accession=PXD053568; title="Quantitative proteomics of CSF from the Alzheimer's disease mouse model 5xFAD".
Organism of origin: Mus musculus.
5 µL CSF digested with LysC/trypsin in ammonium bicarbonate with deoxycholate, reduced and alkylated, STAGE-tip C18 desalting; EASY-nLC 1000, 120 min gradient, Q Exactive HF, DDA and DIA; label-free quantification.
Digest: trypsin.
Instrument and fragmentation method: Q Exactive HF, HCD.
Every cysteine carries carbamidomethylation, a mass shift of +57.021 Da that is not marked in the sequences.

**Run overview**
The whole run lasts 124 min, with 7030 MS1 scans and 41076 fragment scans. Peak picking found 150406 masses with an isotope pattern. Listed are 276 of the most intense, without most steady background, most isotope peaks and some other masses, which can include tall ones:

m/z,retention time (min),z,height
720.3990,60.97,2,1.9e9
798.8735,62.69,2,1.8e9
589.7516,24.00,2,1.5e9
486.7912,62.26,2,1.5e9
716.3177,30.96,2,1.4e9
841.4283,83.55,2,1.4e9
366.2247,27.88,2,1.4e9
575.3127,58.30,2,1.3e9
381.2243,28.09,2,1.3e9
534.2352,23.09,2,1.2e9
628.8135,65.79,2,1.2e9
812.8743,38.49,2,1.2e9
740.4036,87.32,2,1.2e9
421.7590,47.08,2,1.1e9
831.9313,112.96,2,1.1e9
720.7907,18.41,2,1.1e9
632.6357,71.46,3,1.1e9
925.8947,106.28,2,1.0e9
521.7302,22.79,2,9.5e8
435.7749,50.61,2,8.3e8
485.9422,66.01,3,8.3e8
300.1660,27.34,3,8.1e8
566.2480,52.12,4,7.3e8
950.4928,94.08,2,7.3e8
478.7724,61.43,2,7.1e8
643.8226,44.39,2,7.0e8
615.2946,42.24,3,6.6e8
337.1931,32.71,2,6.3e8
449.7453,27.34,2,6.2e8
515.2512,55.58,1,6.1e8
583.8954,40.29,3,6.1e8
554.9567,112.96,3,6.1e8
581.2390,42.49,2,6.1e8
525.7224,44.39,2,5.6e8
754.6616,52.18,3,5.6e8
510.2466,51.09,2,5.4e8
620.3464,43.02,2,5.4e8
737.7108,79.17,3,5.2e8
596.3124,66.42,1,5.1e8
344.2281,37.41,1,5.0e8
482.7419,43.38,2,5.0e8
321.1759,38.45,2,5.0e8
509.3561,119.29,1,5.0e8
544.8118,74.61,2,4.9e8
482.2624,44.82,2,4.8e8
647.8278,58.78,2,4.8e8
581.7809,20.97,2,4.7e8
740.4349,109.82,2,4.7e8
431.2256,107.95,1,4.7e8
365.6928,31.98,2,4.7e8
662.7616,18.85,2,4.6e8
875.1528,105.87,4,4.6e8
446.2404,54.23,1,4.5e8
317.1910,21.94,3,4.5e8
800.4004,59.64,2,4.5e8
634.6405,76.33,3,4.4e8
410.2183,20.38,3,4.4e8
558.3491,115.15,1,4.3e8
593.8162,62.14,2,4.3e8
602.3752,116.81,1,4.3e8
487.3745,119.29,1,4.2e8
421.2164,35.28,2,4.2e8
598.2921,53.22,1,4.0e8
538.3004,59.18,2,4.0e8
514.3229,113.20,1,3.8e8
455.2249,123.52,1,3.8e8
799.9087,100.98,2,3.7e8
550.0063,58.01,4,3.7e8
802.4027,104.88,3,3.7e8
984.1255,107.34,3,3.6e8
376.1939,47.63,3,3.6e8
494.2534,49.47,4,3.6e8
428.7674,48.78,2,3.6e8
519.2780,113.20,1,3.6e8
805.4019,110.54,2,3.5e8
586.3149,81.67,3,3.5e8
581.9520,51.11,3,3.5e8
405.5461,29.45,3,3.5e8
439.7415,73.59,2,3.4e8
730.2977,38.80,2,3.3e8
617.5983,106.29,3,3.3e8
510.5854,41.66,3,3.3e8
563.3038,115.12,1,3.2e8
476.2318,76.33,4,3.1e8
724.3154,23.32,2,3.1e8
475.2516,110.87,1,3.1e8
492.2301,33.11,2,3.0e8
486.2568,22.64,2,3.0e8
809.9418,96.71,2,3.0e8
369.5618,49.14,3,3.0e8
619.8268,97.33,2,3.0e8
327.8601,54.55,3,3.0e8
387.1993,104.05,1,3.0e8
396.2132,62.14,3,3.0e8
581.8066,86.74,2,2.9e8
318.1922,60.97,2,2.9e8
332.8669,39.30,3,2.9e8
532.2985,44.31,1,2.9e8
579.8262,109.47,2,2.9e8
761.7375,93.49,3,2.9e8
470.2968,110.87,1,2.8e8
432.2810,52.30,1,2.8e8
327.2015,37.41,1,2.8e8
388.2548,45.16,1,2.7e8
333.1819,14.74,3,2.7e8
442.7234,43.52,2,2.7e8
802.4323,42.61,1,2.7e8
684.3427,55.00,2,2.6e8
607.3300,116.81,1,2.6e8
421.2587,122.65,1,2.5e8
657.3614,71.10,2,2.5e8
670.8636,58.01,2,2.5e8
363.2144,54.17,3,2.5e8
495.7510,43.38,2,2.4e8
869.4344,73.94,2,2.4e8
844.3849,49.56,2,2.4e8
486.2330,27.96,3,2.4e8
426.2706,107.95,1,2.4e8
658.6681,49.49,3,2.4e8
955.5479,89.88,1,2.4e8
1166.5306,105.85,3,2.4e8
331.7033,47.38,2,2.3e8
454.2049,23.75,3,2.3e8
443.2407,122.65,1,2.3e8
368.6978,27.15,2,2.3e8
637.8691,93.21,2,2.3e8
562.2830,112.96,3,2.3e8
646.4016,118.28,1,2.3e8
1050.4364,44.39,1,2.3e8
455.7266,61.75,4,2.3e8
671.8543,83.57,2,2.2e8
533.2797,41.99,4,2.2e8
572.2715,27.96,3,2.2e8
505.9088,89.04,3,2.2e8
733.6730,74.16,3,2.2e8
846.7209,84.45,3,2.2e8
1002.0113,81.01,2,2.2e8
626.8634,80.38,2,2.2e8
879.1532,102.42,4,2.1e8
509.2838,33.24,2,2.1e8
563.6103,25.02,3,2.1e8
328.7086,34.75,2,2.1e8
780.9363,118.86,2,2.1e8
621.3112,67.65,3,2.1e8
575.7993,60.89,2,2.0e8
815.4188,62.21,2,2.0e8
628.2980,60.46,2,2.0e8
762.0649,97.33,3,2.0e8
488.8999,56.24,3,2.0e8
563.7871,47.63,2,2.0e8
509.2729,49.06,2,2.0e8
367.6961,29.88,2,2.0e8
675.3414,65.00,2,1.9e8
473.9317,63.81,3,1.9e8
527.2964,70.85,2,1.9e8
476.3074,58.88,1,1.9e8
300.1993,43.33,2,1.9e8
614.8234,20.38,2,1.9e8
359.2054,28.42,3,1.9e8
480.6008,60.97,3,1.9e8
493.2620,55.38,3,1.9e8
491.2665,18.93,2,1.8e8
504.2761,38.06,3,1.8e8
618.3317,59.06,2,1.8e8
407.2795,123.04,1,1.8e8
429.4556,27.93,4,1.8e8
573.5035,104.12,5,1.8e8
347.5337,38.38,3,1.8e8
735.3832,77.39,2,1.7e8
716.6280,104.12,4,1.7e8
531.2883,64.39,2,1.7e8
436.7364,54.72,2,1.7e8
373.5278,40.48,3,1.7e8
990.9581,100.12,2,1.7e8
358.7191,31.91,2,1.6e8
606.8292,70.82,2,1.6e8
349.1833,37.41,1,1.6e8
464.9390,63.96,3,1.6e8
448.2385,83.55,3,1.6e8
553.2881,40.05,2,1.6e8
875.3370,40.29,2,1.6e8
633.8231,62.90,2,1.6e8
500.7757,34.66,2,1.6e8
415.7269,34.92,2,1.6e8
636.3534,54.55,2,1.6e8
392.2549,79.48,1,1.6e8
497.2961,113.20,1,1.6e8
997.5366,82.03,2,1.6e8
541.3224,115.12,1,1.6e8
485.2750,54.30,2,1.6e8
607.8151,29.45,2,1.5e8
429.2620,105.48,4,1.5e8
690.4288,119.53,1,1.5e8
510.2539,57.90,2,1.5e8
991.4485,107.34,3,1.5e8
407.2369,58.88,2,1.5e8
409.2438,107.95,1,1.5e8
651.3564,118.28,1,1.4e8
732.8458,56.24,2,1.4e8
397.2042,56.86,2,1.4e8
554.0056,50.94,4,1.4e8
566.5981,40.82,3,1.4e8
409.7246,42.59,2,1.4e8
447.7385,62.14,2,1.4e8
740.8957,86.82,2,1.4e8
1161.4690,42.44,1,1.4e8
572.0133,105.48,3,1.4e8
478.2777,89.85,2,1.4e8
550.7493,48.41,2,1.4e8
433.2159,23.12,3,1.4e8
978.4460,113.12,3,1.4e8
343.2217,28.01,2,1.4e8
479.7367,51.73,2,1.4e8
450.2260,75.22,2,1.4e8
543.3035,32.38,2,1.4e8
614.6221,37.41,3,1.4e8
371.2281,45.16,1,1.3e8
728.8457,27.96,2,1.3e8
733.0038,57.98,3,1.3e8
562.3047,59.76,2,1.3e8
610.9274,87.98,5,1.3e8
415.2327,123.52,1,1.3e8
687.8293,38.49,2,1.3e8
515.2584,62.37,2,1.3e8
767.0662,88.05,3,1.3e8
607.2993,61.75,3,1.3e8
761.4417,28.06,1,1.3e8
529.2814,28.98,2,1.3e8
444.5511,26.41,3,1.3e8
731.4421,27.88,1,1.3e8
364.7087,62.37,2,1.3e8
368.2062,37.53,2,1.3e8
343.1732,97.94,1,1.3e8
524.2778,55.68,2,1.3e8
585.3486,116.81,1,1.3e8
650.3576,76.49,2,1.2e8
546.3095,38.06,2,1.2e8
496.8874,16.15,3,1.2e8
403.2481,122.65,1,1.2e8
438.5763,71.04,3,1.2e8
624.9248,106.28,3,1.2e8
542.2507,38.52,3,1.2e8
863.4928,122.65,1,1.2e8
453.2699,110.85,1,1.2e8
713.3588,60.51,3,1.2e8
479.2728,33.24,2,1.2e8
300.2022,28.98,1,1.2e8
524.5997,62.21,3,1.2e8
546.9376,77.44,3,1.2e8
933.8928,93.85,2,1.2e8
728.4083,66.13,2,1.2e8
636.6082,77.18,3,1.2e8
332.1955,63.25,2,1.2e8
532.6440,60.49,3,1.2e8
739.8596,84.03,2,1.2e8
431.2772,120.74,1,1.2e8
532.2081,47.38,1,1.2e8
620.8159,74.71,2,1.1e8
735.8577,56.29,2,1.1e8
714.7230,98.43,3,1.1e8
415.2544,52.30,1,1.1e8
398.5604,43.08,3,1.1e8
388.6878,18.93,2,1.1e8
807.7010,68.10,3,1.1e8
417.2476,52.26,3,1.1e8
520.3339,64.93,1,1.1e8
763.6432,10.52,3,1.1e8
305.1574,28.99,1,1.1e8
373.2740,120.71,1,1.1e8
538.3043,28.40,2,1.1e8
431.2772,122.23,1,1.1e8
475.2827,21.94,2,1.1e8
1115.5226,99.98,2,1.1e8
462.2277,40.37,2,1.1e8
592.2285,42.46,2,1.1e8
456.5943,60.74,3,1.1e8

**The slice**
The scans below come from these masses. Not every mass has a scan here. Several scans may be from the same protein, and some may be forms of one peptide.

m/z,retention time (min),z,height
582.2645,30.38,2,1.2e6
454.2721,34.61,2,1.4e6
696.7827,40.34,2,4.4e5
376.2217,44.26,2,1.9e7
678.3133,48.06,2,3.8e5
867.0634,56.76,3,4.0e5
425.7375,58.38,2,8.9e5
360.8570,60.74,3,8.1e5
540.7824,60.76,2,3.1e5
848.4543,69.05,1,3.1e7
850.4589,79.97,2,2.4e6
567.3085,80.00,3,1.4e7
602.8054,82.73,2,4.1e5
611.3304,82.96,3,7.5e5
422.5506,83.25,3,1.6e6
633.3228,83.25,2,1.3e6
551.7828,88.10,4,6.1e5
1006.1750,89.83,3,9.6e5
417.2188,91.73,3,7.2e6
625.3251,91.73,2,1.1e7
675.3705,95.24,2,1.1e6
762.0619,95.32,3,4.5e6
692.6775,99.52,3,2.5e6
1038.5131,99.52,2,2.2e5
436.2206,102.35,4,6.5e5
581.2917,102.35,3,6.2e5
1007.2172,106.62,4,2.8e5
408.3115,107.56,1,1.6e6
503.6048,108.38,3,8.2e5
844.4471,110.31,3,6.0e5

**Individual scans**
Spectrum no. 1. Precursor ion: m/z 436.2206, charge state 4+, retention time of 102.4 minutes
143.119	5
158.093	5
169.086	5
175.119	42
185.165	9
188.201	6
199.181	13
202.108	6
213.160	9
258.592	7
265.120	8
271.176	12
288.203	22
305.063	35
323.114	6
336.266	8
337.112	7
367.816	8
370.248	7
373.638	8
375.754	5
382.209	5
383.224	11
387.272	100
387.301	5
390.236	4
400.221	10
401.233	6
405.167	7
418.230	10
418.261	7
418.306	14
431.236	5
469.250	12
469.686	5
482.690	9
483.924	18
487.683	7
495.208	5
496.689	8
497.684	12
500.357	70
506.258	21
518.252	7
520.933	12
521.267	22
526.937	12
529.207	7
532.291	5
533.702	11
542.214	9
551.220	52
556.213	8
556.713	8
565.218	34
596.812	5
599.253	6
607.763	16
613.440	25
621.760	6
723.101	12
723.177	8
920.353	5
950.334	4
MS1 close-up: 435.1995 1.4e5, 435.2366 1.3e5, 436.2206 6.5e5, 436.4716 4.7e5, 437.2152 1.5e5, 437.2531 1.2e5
Sequence: YEGGVETFAHLIVLR, carrying a calcium ion in place of two protons (+37.947 Da) at an undetermined site
Probability correct: 90%
Fragment annotation: [(175.119, "y1+"), (288.203, "y2+"), (387.272, "y3+"), (500.357, "y4+"), (613.440, "y5+"), (375.754, "y6++"), (526.937, "y14+++"), (565.218, "b10++"), (621.760, "b11++"), (158.093, "y1-NH3+"), (271.176, "y2-NH3+"), (370.248, "y3-NH3+"), (556.213, "b10-H2O++"), (185.165, "int IV-CO"), (213.160, "int IV"), (556.713, "b10-H2O++ isotope")]

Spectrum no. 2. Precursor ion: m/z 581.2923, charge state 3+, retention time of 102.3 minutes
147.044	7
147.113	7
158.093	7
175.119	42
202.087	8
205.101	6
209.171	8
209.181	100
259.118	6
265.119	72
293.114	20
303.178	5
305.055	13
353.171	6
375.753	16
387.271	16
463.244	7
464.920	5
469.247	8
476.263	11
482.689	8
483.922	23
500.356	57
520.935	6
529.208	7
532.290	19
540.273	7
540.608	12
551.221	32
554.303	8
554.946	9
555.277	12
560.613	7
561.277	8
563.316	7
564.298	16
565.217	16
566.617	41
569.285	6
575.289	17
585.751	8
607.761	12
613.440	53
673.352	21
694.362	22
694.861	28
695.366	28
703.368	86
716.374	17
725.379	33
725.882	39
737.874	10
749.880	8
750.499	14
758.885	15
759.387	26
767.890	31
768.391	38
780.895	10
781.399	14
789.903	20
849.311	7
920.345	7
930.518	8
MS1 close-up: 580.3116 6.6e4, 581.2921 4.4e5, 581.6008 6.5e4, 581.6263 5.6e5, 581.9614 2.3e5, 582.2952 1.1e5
The same neutral mass as scan 1, at another charge and at about the same time. A modification may sit on another residue here, which would move the fragments between the two sites. Recurring here: that scan's b10++, y1+, y3+, y4+, y5+ and y6++.
Sequence: YEGGVETFAHLIVLR plus a calcium ion in place of two protons (+37.947 Da), site not determined
Probability correct: 90%
Fragment annotation: [(175.119, "y1+"), (387.271, "y3+"), (500.356, "y4+"), (613.440, "y5+"), (750.499, "y6+"), (375.753, "y6++"), (725.379, "y13++"), (483.922, "y13+++"), (789.903, "y14++"), (293.114, "b2+"), (565.217, "b10++"), (158.093, "y1-NH3+"), (716.374, "y13-H2O++"), (780.895, "y14-H2O++"), (265.119, "a2+"), (575.289, "prec-H2O+++"), (725.882, "y13++ isotope"), (781.399, "y14-H2O++ isotope")]

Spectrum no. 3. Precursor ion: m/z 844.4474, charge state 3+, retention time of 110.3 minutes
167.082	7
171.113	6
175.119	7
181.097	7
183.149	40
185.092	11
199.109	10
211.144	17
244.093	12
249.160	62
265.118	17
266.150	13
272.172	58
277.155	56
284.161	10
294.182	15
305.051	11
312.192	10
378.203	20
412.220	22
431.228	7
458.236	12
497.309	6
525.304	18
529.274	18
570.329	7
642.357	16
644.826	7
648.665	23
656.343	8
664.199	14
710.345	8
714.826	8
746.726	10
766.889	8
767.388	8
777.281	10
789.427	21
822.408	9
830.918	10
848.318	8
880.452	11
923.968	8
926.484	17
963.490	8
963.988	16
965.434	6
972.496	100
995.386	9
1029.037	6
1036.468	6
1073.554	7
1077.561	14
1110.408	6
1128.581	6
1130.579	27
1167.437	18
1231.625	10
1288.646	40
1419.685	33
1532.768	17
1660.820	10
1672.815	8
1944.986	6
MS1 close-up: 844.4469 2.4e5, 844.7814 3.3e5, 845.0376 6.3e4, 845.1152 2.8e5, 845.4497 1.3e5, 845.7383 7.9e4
Sequence: IYTPIPSVQLMGTGFHFLAGEPR
Probability correct: 99%
Fragment annotation: [(175.119, "y1+"), (272.172, "y2+"), (458.236, "y4+"), (529.274, "y5+"), (642.357, "y6+"), (789.427, "y7+"), (926.484, "y8+"), (1073.554, "y9+"), (1130.579, "y10+"), (1231.625, "y11+"), (1288.646, "y12+"), (644.826, "y12++"), (1419.685, "y13+"), (710.345, "y13++"), (1532.768, "y14+"), (766.889, "y14++"), (1660.820, "y15+"), (830.918, "y15++"), (880.452, "y16++"), (923.968, "y17++"), (972.496, "y18++"), (1029.037, "y19++"), (1077.561, "y20++"), (277.155, "b2+"), (378.203, "b3+"), (822.408, "y15-NH3++"), (963.490, "y18-H2O++"), (963.988, "y18-NH3++"), (570.329, "b5-H2O+"), (249.160, "a2+"), (167.082, "int PS-H2O"), (171.113, "int TP-CO"), (181.097, "int TP-H2O"), (183.149, "int PI-CO"), (185.092, "int PS"), (199.109, "int TP"), (211.144, "int PI"), (265.118, "int YT"), (266.150, "int PSV-H2O"), (284.161, "int PSV"), (294.182, "int TPI-H2O"), (312.192, "int TPI"), (412.220, "int PSVQ"), (525.304, "int PSVQL"), (656.343, "int PSVQLM"), (767.388, "y14++ isotope")]

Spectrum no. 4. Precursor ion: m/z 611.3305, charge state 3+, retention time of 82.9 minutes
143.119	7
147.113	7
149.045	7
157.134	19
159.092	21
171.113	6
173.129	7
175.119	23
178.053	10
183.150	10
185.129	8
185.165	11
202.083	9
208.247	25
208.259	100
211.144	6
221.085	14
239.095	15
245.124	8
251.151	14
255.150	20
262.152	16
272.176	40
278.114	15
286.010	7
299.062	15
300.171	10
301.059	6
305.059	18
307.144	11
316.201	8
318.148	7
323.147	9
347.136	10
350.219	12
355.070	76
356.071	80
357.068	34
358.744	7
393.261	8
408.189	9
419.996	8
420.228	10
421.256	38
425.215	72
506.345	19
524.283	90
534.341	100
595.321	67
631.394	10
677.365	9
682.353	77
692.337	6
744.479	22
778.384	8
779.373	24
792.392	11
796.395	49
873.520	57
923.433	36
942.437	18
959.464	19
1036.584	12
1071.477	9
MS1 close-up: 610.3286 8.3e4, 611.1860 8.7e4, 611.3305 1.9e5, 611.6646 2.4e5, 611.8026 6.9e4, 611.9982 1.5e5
Sequence: ALVHLPLEYNSAVYSR
Probability correct: 99%
Fragment annotation: [(175.119, "y1+"), (262.152, "y2+"), (425.215, "y3+"), (524.283, "y4+"), (595.321, "y5+"), (682.353, "y6+"), (796.395, "y7+"), (959.464, "y8+"), (185.129, "b2+"), (421.256, "b4+"), (534.341, "b5+"), (631.394, "b6+"), (316.201, "b6++"), (744.479, "b7+"), (873.520, "b8+"), (1036.584, "b9+"), (245.124, "y2-NH3+"), (408.189, "y3-NH3+"), (778.384, "y7-H2O+"), (779.373, "y7-NH3+"), (942.437, "y8-NH3+"), (1071.477, "y9-NH3+"), (157.134, "a2+"), (393.261, "a4+"), (506.345, "a5+"), (143.119, "int AV-CO"), (171.113, "int AV"), (183.150, "int LP-CO"), (202.083, "int NS"), (211.144, "int LP"), (251.151, "int HL"), (278.114, "int YN"), (350.219, "int LVH")]

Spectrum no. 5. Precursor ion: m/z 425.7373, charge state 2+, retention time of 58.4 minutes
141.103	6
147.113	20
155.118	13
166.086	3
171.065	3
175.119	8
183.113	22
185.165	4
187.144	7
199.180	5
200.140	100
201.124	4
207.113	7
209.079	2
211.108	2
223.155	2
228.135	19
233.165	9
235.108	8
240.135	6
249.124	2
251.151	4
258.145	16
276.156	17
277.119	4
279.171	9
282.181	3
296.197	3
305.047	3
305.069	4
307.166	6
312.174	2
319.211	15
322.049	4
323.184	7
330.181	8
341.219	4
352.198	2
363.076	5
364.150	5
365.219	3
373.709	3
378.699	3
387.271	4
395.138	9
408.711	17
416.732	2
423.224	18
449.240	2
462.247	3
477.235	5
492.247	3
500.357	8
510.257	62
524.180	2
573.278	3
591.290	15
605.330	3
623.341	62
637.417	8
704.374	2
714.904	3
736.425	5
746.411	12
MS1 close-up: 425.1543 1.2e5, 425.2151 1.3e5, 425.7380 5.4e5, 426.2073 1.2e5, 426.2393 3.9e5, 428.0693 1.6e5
Sequence: NLISFEK
Probability correct: 99%
Fragment annotation: [(147.113, "y1+"), (276.156, "y2+"), (423.224, "y3+"), (510.257, "y4+"), (623.341, "y5+"), (312.174, "y5++"), (736.425, "y6+"), (228.135, "b2+"), (341.219, "b3+"), (258.145, "y2-H2O+"), (492.247, "y4-H2O+"), (605.330, "y5-H2O+"), (211.108, "b2-NH3+"), (200.140, "a2+"), (416.732, "prec-H2O++"), (183.113, "int IS-H2O"), (201.124, "int IS"), (207.113, "int SF-CO"), (235.108, "int SF"), (249.124, "int FE-CO"), (277.119, "int FE"), (364.150, "int SFE"), (477.235, "int ISFE")]

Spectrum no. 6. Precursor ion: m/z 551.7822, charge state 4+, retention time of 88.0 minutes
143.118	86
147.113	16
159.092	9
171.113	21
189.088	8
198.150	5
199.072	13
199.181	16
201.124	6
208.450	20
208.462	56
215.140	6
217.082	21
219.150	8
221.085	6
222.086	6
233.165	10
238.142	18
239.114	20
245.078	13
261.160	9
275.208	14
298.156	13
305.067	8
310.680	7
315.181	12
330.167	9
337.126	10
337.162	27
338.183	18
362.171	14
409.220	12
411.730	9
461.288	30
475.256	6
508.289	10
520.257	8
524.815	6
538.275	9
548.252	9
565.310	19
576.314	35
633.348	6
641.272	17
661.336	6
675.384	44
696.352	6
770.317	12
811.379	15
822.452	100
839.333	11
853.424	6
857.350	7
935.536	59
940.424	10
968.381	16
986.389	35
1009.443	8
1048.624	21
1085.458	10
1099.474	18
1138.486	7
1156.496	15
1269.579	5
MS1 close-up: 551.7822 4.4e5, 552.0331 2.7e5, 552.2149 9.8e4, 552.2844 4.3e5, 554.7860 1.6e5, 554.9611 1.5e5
Sequence: AVTHVGMDESEIIFVDWKK
Probability correct: 99%
Fragment annotation: [(147.113, "y1+"), (275.208, "y2+"), (461.288, "y3+"), (576.314, "y4+"), (675.384, "y5+"), (822.452, "y6+"), (411.730, "y6++"), (935.536, "y7+"), (1048.624, "y8+"), (524.815, "y8++"), (171.113, "b2+"), (409.220, "b4+"), (508.289, "b5+"), (565.310, "b6+"), (696.352, "b7+"), (811.379, "b8+"), (940.424, "b9+"), (1156.496, "b11+"), (1269.579, "b12+"), (1009.443, "b10-H2O+"), (1138.486, "b11-H2O+"), (143.118, "a2+"), (189.088, "int ES-CO"), (199.072, "int ES-H2O"), (201.124, "int VT"), (217.082, "int ES"), (233.165, "int IF-CO"), (239.114, "int TH"), (245.078, "int DE"), (261.160, "int IF"), (315.181, "int WK"), (330.167, "int SEI"), (338.183, "int VTH"), (362.171, "int FVD"), (475.256, "int IFVD"), (548.252, "int FVDW"), (159.092, "immonium W")]

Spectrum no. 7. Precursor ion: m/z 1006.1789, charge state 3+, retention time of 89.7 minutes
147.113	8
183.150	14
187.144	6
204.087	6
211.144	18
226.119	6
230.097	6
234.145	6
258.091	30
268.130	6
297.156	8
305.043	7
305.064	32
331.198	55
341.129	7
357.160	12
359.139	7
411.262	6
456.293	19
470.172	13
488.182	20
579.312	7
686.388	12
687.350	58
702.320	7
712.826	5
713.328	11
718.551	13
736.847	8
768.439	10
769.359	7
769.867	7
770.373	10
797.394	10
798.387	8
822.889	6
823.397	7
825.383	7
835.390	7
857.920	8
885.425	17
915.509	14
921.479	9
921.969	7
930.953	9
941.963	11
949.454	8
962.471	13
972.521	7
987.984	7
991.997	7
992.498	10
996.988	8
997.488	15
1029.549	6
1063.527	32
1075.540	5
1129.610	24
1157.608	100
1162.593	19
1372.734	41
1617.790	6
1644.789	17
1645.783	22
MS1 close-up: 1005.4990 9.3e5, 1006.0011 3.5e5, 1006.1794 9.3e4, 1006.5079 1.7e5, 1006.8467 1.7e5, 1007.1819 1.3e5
Sequence: SVLRPSQFGGQPCTEPLVTFQPCVPSK
Probability correct: 99%
Fragment annotation: [(147.113, "y1+"), (234.145, "y2+"), (331.198, "y3+"), (687.350, "y6+"), (962.471, "y8+"), (1063.527, "y9+"), (1162.593, "y10+"), (1372.734, "y12+"), (456.293, "b4+"), (768.439, "b7+"), (915.509, "b8+"), (972.521, "b9+"), (1029.549, "b10+"), (1157.608, "b11+"), (579.312, "b11++"), (1644.789, "b15+"), (822.889, "b15++"), (797.394, "y7-H2O+"), (798.387, "y7-NH3+"), (1129.610, "a11+"), (183.150, "int PL-CO"), (211.144, "int PL"), (226.119, "int QP"), (230.097, "int PC-CO"), (258.091, "int PC"), (341.129, "int PCT-H2O"), (357.160, "int PCV"), (359.139, "int PCT"), (411.262, "int PLVT"), (488.182, "int PCTE"), (686.388, "int PLVTFQ"), (823.397, "b15++ isotope"), (1645.783, "b15+ isotope")]

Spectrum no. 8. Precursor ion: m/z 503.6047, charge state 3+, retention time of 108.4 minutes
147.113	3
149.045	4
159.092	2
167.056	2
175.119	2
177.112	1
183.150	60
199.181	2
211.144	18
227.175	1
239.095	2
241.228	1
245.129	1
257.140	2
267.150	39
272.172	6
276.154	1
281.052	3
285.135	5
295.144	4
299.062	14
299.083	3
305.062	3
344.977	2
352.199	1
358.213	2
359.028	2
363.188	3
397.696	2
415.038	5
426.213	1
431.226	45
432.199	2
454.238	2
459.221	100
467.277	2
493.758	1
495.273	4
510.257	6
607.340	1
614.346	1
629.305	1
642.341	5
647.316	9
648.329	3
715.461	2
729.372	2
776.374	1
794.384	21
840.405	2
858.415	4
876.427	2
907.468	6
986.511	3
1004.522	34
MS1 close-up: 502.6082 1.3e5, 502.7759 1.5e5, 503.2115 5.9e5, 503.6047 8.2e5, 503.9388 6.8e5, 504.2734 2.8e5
Sequence: FFPIPIFHFSEK
Probability correct: 99%
Fragment annotation: [(147.113, "y1+"), (276.154, "y2+"), (363.188, "y3+"), (510.257, "y4+"), (647.316, "y5+"), (794.384, "y6+"), (397.696, "y6++"), (907.468, "y7+"), (454.238, "y7++"), (1004.522, "y8+"), (295.144, "b2+"), (629.305, "y5-H2O+"), (776.374, "y6-H2O+"), (986.511, "y8-H2O+"), (493.758, "y8-H2O++"), (267.150, "a2+"), (358.213, "int FPI"), (495.273, "int PIFH"), (642.341, "int PIFHF"), (729.372, "int PIFHFS")]

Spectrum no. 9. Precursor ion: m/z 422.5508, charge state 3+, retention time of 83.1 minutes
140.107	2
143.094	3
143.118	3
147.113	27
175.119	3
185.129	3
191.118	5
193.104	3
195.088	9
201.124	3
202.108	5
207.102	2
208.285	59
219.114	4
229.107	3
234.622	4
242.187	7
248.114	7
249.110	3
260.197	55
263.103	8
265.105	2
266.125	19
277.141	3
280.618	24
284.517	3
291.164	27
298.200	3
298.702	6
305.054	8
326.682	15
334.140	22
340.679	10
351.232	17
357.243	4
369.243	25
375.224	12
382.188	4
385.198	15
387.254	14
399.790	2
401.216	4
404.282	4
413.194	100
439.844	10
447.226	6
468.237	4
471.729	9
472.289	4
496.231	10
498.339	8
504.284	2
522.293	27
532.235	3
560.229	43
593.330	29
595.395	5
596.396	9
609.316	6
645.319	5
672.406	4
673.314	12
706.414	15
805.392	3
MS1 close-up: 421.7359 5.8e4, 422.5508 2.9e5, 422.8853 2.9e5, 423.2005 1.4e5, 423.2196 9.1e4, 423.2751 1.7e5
Sequence: HGAFM[Oxidation]LAFDLK
Probability correct: 99%
Fragment annotation: [(147.113, "y1+"), (260.197, "y2+"), (375.224, "y3+"), (522.293, "y4+"), (593.330, "y5+"), (706.414, "y6+"), (195.088, "b2+"), (266.125, "b3+"), (413.194, "b4+"), (207.102, "b4++"), (560.229, "b5+"), (280.618, "b5++"), (673.314, "b6+"), (242.187, "y2-H2O+"), (504.284, "y4-H2O+"), (248.114, "b3-H2O+"), (496.231, "b5-CH4SO+"), (609.316, "b6-CH4SO+"), (385.198, "a4+"), (532.235, "a5+"), (645.319, "a6+"), (401.216, "prec-CH4SO+++"), (185.129, "int LA"), (191.118, "int AF-CO"), (219.114, "int AF"), (263.103, "int FD"), (334.140, "int AFD"), (447.226, "int LAFD")]

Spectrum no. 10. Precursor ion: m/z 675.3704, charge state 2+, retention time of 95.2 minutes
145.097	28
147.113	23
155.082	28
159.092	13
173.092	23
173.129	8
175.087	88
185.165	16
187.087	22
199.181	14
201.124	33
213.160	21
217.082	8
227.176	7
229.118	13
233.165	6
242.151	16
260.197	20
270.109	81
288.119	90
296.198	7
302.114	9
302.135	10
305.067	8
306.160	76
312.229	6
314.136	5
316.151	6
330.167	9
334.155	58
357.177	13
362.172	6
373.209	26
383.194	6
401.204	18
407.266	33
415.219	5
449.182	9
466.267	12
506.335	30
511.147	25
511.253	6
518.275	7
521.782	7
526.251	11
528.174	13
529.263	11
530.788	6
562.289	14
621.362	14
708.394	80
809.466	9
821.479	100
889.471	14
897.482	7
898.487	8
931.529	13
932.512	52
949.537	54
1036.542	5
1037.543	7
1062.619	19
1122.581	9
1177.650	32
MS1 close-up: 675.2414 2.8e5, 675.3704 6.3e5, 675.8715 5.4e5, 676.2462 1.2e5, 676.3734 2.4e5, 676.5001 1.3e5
Sequence: ATDLQLSDVFLK
Probability correct: 99%
Fragment annotation: [(147.113, "y1+"), (260.197, "y2+"), (407.266, "y3+"), (506.335, "y4+"), (621.362, "y5+"), (708.394, "y6+"), (821.479, "y7+"), (949.537, "y8+"), (1062.619, "y9+"), (1177.650, "y10+"), (173.092, "b2+"), (288.119, "b3+"), (401.204, "b4+"), (529.263, "b5+"), (931.529, "y8-H2O+"), (932.512, "y8-NH3+"), (466.267, "y8-H2O++"), (155.082, "b2-H2O+"), (270.109, "b3-H2O+"), (383.194, "b4-H2O+"), (511.253, "b5-H2O+"), (145.097, "a2+"), (373.209, "a4+"), (173.129, "int LS-CO"), (201.124, "int LS"), (217.082, "int TD"), (229.118, "int DL"), (242.151, "int LQ"), (302.135, "int SDV"), (316.151, "int LSD"), (330.167, "int TDL"), (357.177, "int DLQ"), (362.172, "int DVF"), (415.219, "int LSDV")]

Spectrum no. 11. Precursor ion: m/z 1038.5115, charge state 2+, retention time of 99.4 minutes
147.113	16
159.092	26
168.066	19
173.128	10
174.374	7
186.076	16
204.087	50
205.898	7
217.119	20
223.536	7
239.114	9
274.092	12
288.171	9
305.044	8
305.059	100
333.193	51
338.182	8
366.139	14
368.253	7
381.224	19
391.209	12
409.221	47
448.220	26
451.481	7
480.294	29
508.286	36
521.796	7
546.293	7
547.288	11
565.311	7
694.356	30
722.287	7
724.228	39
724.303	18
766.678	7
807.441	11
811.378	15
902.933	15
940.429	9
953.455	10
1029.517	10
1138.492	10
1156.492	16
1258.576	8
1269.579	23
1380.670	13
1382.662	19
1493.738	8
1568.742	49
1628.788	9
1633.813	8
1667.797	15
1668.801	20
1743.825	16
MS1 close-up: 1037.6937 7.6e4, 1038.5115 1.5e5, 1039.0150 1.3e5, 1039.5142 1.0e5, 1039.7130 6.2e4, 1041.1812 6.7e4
Relative to scan 6, the neutral mass is about 128.09 Da lighter. Shared peaks include scan 6's b4+, b5+, b6+, b8+, b11+, b12+ and y1+. Shifted by that mass: scan 6's y3+ to 333.193 (y2+ here), y4+ to 448.220 (y3+ here), y5+ to 547.288 (y4+ here), y6+ to 694.356 (y5+ here), y7+ to 807.441 (y6+ here).
Sequence: AVTHVGMDESEIIFVDWK
Probability correct: 99%
Fragment annotation: [(147.113, "y1+"), (333.193, "y2+"), (448.220, "y3+"), (547.288, "y4+"), (694.356, "y5+"), (807.441, "y6+"), (1380.670, "y11+"), (1568.742, "y13+"), (1667.797, "y14+"), (902.933, "y15++"), (953.455, "y16++"), (409.221, "b4+"), (508.286, "b5+"), (565.311, "b6+"), (811.378, "b8+"), (1156.492, "b11+"), (1269.579, "b12+"), (1382.662, "b13+"), (1628.788, "b15+"), (1743.825, "b16+"), (391.209, "b4-H2O+"), (1138.492, "b11-H2O+"), (381.224, "a4+"), (480.294, "a5+"), (239.114, "int TH"), (338.182, "int VTH"), (159.092, "immonium W"), (1668.801, "y14+ isotope")]

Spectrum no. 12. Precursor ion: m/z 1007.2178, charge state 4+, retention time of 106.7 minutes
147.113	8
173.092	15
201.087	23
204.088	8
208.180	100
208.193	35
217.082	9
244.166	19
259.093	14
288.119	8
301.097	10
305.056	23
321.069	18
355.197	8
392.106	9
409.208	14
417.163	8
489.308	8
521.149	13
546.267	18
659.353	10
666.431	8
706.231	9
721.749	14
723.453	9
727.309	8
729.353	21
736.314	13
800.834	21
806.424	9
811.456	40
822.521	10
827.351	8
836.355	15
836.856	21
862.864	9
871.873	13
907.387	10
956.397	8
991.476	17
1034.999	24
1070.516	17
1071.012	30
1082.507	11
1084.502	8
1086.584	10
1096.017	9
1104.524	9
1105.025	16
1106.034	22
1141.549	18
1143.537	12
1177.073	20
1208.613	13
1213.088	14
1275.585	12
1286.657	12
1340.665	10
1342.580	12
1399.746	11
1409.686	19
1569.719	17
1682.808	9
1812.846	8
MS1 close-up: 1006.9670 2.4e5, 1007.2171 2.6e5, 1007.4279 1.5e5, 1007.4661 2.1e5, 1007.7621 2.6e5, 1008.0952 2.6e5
Sequence: AESEVGRPEEEEEEAAAAASGLELCGGSGPFTFLHFDK as its M+2 isotope
Probability correct: 99%
Fragment annotation: [(147.113, "y1+"), (409.208, "y3+"), (546.267, "y4+"), (659.353, "y5+"), (806.424, "y6+"), (1208.613, "y10+"), (1409.686, "y13+"), (1569.719, "y14+"), (1682.808, "y15+"), (991.476, "y18++"), (1034.999, "y19++"), (1070.516, "y20++"), (1106.034, "y21++"), (1141.549, "y22++"), (1177.073, "y23++"), (201.087, "b2+"), (288.119, "b3+"), (417.163, "b4+"), (729.353, "b7+"), (1084.502, "b10+"), (1342.580, "b12+"), (736.314, "b13++"), (800.834, "b14++"), (836.355, "b15++"), (871.873, "b16++"), (907.387, "b17++"), (727.309, "b13-H2O++"), (827.351, "b15-H2O++"), (862.864, "b16-H2O++"), (173.092, "a2+"), (217.082, "int ES"), (259.093, "int EE"), (836.856, "b15++ isotope"), (1071.012, "y20++ isotope")]

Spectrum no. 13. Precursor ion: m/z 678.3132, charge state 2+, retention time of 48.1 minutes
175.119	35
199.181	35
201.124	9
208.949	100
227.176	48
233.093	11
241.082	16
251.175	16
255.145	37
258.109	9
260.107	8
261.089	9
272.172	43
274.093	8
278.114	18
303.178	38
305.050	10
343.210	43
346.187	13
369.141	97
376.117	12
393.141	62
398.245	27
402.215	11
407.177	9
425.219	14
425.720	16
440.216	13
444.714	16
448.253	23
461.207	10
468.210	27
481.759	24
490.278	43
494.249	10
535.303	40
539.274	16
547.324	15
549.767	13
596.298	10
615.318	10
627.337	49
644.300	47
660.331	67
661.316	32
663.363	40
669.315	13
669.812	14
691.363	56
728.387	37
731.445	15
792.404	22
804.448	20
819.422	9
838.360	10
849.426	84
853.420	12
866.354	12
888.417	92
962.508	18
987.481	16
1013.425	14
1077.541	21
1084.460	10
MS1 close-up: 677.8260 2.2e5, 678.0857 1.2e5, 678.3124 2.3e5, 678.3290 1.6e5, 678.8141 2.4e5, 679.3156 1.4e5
Sequence: [Gln->pyro-Glu]-QEQVCTHFAPR
Probability correct: 99%
Fragment annotation: [(175.119, "y1+"), (272.172, "y2+"), (343.210, "y3+"), (490.278, "y4+"), (627.337, "y5+"), (728.387, "y6+"), (888.417, "y7+"), (444.714, "y7++"), (987.481, "y8+"), (494.249, "y8++"), (241.082, "b2+"), (369.141, "b3+"), (468.210, "b4+"), (866.354, "b7+"), (1013.425, "b8+"), (1084.460, "b9+"), (255.145, "y2-NH3+"), (549.767, "y9-NH3++"), (440.216, "a4+")]

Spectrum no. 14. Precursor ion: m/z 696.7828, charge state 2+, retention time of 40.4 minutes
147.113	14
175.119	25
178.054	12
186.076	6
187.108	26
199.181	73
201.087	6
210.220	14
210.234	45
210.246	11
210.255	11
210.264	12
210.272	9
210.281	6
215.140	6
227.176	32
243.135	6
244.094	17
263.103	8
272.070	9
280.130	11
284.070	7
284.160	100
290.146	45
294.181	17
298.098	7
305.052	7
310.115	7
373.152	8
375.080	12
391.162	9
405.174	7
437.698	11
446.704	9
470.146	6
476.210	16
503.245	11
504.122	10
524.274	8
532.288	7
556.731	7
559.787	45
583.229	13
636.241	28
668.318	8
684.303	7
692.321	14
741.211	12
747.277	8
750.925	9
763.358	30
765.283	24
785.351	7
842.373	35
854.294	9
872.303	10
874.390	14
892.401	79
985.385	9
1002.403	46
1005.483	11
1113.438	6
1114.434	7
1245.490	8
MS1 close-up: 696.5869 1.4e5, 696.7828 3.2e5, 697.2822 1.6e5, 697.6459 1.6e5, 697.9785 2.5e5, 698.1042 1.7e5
Sequence: FN[Deamidated]QCGTCTEFK
Probability correct: 99%
Fragment annotation: [(147.113, "y1+"), (294.181, "y2+"), (524.274, "y4+"), (684.303, "y5+"), (785.351, "y6+"), (842.373, "y7+"), (1002.403, "y8+"), (1245.490, "y10+"), (263.103, "b2+"), (391.162, "b3+"), (985.385, "y8-NH3+"), (1113.438, "y9-NH3+"), (556.731, "y9-H2O++"), (373.152, "b3-H2O+"), (1114.434, "y9-NH3+ isotope")]

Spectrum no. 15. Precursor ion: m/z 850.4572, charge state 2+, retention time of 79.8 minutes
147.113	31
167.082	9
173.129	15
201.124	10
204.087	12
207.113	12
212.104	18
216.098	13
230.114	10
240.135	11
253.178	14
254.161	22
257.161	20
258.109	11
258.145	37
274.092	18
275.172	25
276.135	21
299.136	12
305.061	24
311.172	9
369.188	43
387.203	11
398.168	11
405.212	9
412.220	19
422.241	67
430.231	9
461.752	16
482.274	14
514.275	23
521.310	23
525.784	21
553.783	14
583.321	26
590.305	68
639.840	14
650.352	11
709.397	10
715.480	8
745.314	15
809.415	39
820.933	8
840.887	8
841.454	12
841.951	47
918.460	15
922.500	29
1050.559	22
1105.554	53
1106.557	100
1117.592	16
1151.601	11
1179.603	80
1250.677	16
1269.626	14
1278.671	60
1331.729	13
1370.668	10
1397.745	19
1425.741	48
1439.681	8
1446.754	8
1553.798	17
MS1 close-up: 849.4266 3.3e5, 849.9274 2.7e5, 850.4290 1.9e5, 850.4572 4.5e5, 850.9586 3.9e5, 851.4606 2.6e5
Sequence: RPDITPELQEVFQK
Probability correct: 99%
Fragment annotation: [(147.113, "y1+"), (275.172, "y2+"), (422.241, "y3+"), (521.310, "y4+"), (650.352, "y5+"), (1117.592, "y9+"), (1331.729, "y11+"), (1446.754, "y12+"), (254.161, "b2+"), (369.188, "b3+"), (482.274, "b4+"), (583.321, "b5+"), (809.415, "b7+"), (405.212, "b7++"), (922.500, "b8+"), (461.752, "b8++"), (1050.559, "b9+"), (525.784, "b9++"), (1179.603, "b10+"), (590.305, "b10++"), (1278.671, "b11+"), (639.840, "b11++"), (1425.741, "b12+"), (1553.798, "b13+"), (257.161, "y2-H2O+"), (258.145, "y2-NH3+"), (1151.601, "a10+"), (1250.677, "a11+"), (1397.745, "a12+"), (841.454, "prec-H2O++"), (841.951, "prec-NH3++"), (230.114, "int QE-CO"), (258.109, "int QE"), (276.135, "int FQ")]

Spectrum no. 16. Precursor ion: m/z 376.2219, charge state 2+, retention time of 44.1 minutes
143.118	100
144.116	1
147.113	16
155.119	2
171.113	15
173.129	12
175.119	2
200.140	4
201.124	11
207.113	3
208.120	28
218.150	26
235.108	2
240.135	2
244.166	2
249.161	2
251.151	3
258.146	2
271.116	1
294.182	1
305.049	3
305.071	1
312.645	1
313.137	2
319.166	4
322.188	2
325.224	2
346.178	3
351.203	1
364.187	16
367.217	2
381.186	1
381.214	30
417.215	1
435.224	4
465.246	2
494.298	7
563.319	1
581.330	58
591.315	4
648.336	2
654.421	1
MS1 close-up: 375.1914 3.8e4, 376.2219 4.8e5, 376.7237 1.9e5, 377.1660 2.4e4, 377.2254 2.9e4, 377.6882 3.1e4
Sequence: GLSLYAK
Probability correct: 95%
Fragment annotation: [(147.113, "y1+"), (218.150, "y2+"), (381.214, "y3+"), (494.298, "y4+"), (581.330, "y5+"), (171.113, "b2+"), (258.146, "b3+"), (200.140, "y2-H2O+"), (201.124, "y2-NH3+"), (364.187, "y3-NH3+"), (563.319, "y5-H2O+"), (240.135, "b3-H2O+"), (143.118, "a2+"), (367.217, "prec-H2O++"), (207.113, "int YA-CO"), (235.108, "int YA"), (435.224, "int SLYA")]

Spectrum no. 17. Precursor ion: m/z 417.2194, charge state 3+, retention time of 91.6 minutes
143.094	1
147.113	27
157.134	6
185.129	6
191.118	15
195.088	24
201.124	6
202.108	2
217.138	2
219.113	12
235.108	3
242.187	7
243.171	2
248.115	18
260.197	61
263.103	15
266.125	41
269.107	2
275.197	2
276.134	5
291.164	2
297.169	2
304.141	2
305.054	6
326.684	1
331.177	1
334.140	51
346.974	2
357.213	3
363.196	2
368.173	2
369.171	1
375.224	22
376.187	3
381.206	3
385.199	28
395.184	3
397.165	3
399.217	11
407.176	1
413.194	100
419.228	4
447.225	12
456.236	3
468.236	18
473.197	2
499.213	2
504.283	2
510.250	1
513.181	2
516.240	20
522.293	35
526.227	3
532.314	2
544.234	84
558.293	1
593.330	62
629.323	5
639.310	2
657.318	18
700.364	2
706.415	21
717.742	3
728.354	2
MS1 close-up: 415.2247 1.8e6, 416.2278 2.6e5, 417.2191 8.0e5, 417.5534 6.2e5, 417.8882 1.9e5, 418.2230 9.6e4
Relative to scan 9, this peptide measures about 15.99 Da lighter. Recurring here: scan 9's b3+, b4+, y1+, y2+, y3+, y4+, y5+ and y6+. Moved by the same mass: scan 9's b5+ to 544.234, b6+ to 657.318.
Sequence: HGAFMLAFDLK
Probability correct: 99%
Fragment annotation: [(147.113, "y1+"), (260.197, "y2+"), (375.224, "y3+"), (522.293, "y4+"), (593.330, "y5+"), (297.169, "y5++"), (706.415, "y6+"), (419.228, "y7++"), (195.088, "b2+"), (266.125, "b3+"), (413.194, "b4+"), (544.234, "b5+"), (657.318, "b6+"), (728.354, "b7+"), (242.187, "y2-H2O+"), (243.171, "y2-NH3+"), (357.213, "y3-H2O+"), (504.283, "y4-H2O+"), (248.115, "b3-H2O+"), (395.184, "b4-H2O+"), (526.227, "b5-H2O+"), (639.310, "b6-H2O+"), (385.199, "a4+"), (516.240, "a5+"), (629.323, "a6+"), (700.364, "a7+"), (157.134, "int LA-CO"), (185.129, "int LA"), (191.118, "int AF-CO"), (219.113, "int AF"), (235.108, "int FD-CO"), (263.103, "int FD"), (276.134, "int GAF"), (334.140, "int AFD"), (376.187, "int FDL"), (407.176, "int GAFM"), (447.225, "int LAFD")]

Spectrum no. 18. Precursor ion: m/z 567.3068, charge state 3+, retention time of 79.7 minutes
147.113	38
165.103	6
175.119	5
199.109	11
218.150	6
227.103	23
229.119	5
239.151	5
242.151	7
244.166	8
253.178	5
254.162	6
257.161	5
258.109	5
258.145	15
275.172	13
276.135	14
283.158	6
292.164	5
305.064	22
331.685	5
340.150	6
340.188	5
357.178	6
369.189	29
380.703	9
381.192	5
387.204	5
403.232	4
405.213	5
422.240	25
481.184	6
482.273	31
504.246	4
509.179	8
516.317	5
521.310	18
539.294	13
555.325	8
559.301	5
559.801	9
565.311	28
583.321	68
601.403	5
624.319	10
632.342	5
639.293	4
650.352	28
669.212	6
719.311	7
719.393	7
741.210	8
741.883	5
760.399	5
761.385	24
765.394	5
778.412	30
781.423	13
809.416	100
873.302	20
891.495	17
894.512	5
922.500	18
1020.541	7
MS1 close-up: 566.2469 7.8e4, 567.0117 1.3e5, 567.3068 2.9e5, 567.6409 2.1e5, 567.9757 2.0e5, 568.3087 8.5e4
The same neutral mass as scan 15, at another charge and at about the same time. Shared peaks include scan 15's b7+, b7++, b8+, y1+, y2+, y3+, y4+ and y5+.
Sequence: RPDITPELQEVFQK
Probability correct: 99%
Fragment annotation: [(147.113, "y1+"), (275.172, "y2+"), (422.240, "y3+"), (521.310, "y4+"), (650.352, "y5+"), (778.412, "y6+"), (891.495, "y7+"), (1020.541, "y8+"), (559.301, "y9++"), (254.162, "b2+"), (369.189, "b3+"), (482.273, "b4+"), (583.321, "b5+"), (292.164, "b5++"), (809.416, "b7+"), (405.213, "b7++"), (922.500, "b8+"), (257.161, "y2-H2O+"), (258.145, "y2-NH3+"), (632.342, "y5-H2O+"), (760.399, "y6-H2O+"), (761.385, "y6-NH3+"), (380.703, "y6-H2O++"), (381.192, "y6-NH3++"), (565.311, "b5-H2O+"), (283.158, "b5-H2O++"), (331.685, "b6-H2O++"), (555.325, "a5+"), (781.423, "a7+"), (894.512, "a8+"), (199.109, "int TP"), (227.103, "int PE"), (229.119, "int DI"), (242.151, "int LQ"), (258.109, "int QE"), (276.135, "int FQ"), (340.188, "int PEL"), (357.178, "int QEV"), (504.246, "int QEVF")]

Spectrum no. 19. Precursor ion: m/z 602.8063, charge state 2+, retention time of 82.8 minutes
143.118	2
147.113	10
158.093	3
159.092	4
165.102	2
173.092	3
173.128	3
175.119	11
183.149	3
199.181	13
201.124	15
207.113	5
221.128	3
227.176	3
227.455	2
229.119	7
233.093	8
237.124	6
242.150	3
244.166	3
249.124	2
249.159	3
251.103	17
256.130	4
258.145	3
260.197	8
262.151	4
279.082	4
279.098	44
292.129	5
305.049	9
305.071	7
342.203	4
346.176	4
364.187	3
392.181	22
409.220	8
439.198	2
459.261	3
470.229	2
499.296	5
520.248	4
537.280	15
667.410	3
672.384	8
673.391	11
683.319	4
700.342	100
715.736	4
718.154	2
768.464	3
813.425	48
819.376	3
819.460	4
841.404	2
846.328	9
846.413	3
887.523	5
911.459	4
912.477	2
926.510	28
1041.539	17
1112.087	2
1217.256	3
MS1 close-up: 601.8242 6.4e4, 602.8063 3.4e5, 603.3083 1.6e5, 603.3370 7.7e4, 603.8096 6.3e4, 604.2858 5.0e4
Sequence: YDLIYQFSR
Probability correct: 99%
Fragment annotation: [(175.119, "y1+"), (262.151, "y2+"), (409.220, "y3+"), (537.280, "y4+"), (700.342, "y5+"), (813.425, "y6+"), (926.510, "y7+"), (1041.539, "y8+"), (279.098, "b2+"), (392.181, "b3+"), (158.093, "y1-NH3+"), (520.248, "y4-NH3+"), (683.319, "y5-NH3+"), (251.103, "a2+"), (364.187, "a3+"), (199.181, "int LI-CO"), (201.124, "int DL-CO"), (227.176, "int LI"), (229.119, "int DL"), (292.129, "int YQ"), (342.203, "int DLI"), (439.198, "int YQF")]

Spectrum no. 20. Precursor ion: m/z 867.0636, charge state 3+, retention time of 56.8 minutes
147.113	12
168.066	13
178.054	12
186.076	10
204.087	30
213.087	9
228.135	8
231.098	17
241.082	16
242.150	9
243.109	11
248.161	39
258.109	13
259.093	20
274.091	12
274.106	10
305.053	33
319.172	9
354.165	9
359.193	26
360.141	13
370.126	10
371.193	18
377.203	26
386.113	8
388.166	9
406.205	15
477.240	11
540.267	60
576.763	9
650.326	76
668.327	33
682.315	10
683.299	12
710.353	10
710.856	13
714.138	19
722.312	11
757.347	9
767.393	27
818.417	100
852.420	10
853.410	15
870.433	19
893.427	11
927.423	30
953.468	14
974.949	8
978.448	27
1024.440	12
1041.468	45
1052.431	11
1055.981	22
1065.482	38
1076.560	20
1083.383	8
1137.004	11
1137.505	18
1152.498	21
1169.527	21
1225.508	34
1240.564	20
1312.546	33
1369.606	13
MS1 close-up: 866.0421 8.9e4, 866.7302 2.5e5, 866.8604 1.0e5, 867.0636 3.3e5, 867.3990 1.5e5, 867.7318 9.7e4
Sequence: QELQNSGLTEEEAQNCVQYETK as its M+1 isotope
Probability correct: 99%
Fragment annotation: [(147.113, "y1+"), (248.161, "y2+"), (377.203, "y3+"), (540.267, "y4+"), (668.327, "y5+"), (767.393, "y6+"), (927.423, "y7+"), (1041.468, "y8+"), (1169.527, "y9+"), (1240.564, "y10+"), (1369.606, "y11+"), (258.109, "b2+"), (371.193, "b3+"), (757.347, "b7+"), (870.433, "b8+"), (359.193, "y3-H2O+"), (1024.440, "y8-NH3+"), (1152.498, "y9-NH3+"), (241.082, "b2-NH3+"), (354.165, "b3-NH3+"), (682.315, "b6-H2O+"), (683.299, "b6-NH3+"), (852.420, "b8-H2O+"), (853.410, "b8-NH3+"), (953.468, "b9-H2O+"), (213.087, "int TE-H2O"), (228.135, "int VQ"), (231.098, "int TE"), (242.150, "int LQ"), (243.109, "int QN"), (259.093, "int EE"), (360.141, "int TEE"), (388.166, "int CVQ")]

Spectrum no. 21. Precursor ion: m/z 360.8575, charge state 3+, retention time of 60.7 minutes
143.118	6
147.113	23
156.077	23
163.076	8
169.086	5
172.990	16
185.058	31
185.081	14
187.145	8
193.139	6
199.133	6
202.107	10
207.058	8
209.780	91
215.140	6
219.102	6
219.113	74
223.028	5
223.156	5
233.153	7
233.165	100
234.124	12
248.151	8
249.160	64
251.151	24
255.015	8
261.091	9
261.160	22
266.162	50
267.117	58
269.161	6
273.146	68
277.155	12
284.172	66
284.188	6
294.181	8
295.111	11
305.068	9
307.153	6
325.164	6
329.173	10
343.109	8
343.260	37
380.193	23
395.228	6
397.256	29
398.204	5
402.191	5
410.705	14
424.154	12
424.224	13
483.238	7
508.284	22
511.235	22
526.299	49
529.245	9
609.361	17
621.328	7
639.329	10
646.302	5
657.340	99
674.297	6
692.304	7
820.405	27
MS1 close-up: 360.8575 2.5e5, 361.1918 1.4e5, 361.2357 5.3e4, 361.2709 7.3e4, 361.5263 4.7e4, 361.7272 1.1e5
Sequence: FLYMEIHK
Probability correct: 99%
Fragment annotation: [(147.113, "y1+"), (284.172, "y2+"), (397.256, "y3+"), (199.133, "y3++"), (526.299, "y4+"), (657.340, "y5+"), (329.173, "y5++"), (820.405, "y6+"), (410.705, "y6++"), (261.160, "b2+"), (424.224, "b3+"), (266.162, "y2-H2O+"), (508.284, "y4-H2O+"), (639.329, "y5-H2O+"), (402.191, "y6-NH3++"), (233.165, "a2+"), (380.193, "int EIH"), (424.154, "int YME"), (511.235, "int MEIH")]

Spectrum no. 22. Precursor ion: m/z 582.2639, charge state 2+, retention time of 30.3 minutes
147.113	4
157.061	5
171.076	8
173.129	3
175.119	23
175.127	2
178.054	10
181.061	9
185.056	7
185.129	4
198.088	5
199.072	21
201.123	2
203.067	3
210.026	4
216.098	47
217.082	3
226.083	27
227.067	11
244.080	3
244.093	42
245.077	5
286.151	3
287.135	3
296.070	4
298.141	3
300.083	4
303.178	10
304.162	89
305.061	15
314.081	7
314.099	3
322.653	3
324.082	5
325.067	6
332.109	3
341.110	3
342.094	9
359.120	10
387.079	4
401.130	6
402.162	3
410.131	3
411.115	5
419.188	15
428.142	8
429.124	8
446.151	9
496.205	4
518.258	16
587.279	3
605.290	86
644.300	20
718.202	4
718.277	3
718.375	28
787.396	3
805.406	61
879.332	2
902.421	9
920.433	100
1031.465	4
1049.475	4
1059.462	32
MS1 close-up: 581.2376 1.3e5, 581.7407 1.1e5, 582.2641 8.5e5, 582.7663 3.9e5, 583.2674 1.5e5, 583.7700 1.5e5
Sequence: NEDSLSVDER
Probability correct: 99%
Fragment annotation: [(175.119, "y1+"), (304.162, "y2+"), (419.188, "y3+"), (518.258, "y4+"), (605.290, "y5+"), (718.375, "y6+"), (805.406, "y7+"), (920.433, "y8+"), (1049.475, "y9+"), (244.093, "b2+"), (359.120, "b3+"), (446.151, "b4+"), (286.151, "y2-H2O+"), (287.135, "y2-NH3+"), (402.162, "y3-NH3+"), (587.279, "y5-H2O+"), (787.396, "y7-H2O+"), (902.421, "y8-H2O+"), (1031.465, "y9-H2O+"), (226.083, "b2-H2O+"), (227.067, "b2-NH3+"), (341.110, "b3-H2O+"), (342.094, "b3-NH3+"), (428.142, "b4-H2O+"), (429.124, "b4-NH3+"), (216.098, "a2+"), (173.129, "int SL-CO"), (185.056, "int DS-H2O"), (201.123, "int SL"), (203.067, "int DS"), (217.082, "int ED-CO"), (245.077, "int ED"), (314.099, "int EDS-H2O"), (332.109, "int EDS")]

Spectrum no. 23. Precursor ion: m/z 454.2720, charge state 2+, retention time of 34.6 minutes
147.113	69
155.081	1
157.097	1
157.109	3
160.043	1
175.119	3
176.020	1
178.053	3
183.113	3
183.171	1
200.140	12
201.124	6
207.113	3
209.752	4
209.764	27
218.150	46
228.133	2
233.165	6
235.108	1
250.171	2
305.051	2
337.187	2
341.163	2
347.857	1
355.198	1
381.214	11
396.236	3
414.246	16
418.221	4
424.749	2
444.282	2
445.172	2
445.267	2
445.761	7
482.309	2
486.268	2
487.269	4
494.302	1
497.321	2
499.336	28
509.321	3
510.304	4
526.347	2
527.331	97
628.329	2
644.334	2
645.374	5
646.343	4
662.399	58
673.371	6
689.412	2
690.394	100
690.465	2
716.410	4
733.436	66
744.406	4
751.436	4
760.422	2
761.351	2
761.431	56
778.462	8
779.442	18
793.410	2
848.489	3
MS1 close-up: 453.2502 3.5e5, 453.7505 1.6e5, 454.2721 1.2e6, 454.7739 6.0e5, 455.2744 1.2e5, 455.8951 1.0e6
Compared with scan 16, this peptide measures about 156.10 Da heavier. Shared peaks include that scan's y1+, y2+, y3+ and y4+. Shifted by that mass: scan 16's b3+ to 414.246 (b4+ here).
Sequence: RGLSLYAK
Probability correct: 99%
Fragment annotation: [(147.113, "y1+"), (218.150, "y2+"), (381.214, "y3+"), (494.302, "y4+"), (751.436, "y7+"), (414.246, "b4+"), (527.331, "b5+"), (690.394, "b6+"), (761.431, "b7+"), (200.140, "y2-H2O+"), (201.124, "y2-NH3+"), (396.236, "b4-H2O+"), (509.321, "b5-H2O+"), (510.304, "b5-NH3+"), (673.371, "b6-NH3+"), (337.187, "b6-NH3++"), (744.406, "b7-NH3+"), (499.336, "a5+"), (662.399, "a6+"), (733.436, "a7+"), (445.267, "prec-H2O++"), (445.761, "prec-NH3++"), (207.113, "int YA-CO"), (235.108, "int YA")]

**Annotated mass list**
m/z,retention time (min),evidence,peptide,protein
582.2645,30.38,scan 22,NEDSLSVDER,C6
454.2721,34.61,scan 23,RGLSLYAK,Orm1
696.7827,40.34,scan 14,FN[Deamidated]QCGTCTEFK,Ctsz
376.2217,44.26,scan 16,GLSLYAK,Orm1
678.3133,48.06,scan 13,[Gln->pyro-Glu]-QEQVCTHFAPR,Adgrb2
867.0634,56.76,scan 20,QELQNSGLTEEEAQNCVQYETK as its M+1 isotope,C6
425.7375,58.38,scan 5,NLISFEK,C6
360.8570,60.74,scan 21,FLYMEIHK,C6
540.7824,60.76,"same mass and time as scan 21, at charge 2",FLYMEIHK,C6
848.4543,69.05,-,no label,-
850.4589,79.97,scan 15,RPDITPELQEVFQK,a variant or close relative of Orm1
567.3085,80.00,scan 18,RPDITPELQEVFQK,a variant or close relative of Orm1
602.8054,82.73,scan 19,YDLIYQFSR,C6
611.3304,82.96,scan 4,ALVHLPLEYNSAVYSR,C6
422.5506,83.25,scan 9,HGAFM[Oxidation]LAFDLK,Orm1 (or a close relative)
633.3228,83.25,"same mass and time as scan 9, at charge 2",HGAFM[Oxidation]LAFDLK,Orm1 (or a close relative)
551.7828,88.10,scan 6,AVTHVGMDESEIIFVDWKK,Orm1 (or a close relative)
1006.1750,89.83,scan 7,SVLRPSQFGGQPCTEPLVTFQPCVPSK,C6
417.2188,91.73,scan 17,HGAFMLAFDLK,Orm1 (or a close relative)
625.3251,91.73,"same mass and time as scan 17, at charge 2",HGAFMLAFDLK,Orm1 (or a close relative)
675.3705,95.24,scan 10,ATDLQLSDVFLK,C6
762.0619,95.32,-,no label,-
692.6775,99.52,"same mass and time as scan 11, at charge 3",AVTHVGMDESEIIFVDWK,Orm1 (or a close relative)
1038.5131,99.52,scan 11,AVTHVGMDESEIIFVDWK,Orm1 (or a close relative)
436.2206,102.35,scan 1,YEGGVETFAHLIVLR + a calcium ion in place of two protons (+37.947 Da) (site open),Orm1
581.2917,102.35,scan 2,"YEGGVETFAHLIVLR plus a calcium ion in place of two protons (+37.947 Da), site not determined",Orm1
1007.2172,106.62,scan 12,AESEVGRPEEEEEEAAAAASGLELCGGSGPFTFLHFDK as its M+2 isotope,Adgrb2
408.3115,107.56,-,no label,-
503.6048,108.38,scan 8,FFPIPIFHFSEK,C6
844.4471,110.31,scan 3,IYTPIPSVQLMGTGFHFLAGEPR,C6

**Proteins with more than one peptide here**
- Scans 1, 2, 6, 9, 11, 15, 16, 17, 18 and 23: 7 peptides of Alpha-1-acid glycoprotein 1 (Orm1, Q60590) or of its close relatives.
- Scans 3, 4, 5, 7, 8, 10, 19, 20, 21 and 22: 10 peptides of Complement component C6 (C6, E9Q6D8). These scans cover residues 105-131, 183-205, 257-263, 266-275, 278-289, 329-356, 375-405 and 409-416 of its 934 residues.
- Scans 12 and 13: 2 peptides of Adhesion G protein-coupled receptor B2 (Adgrb2, Q8CGM1). These scans cover residues 74-84 and 109-146 of its 1561 residues.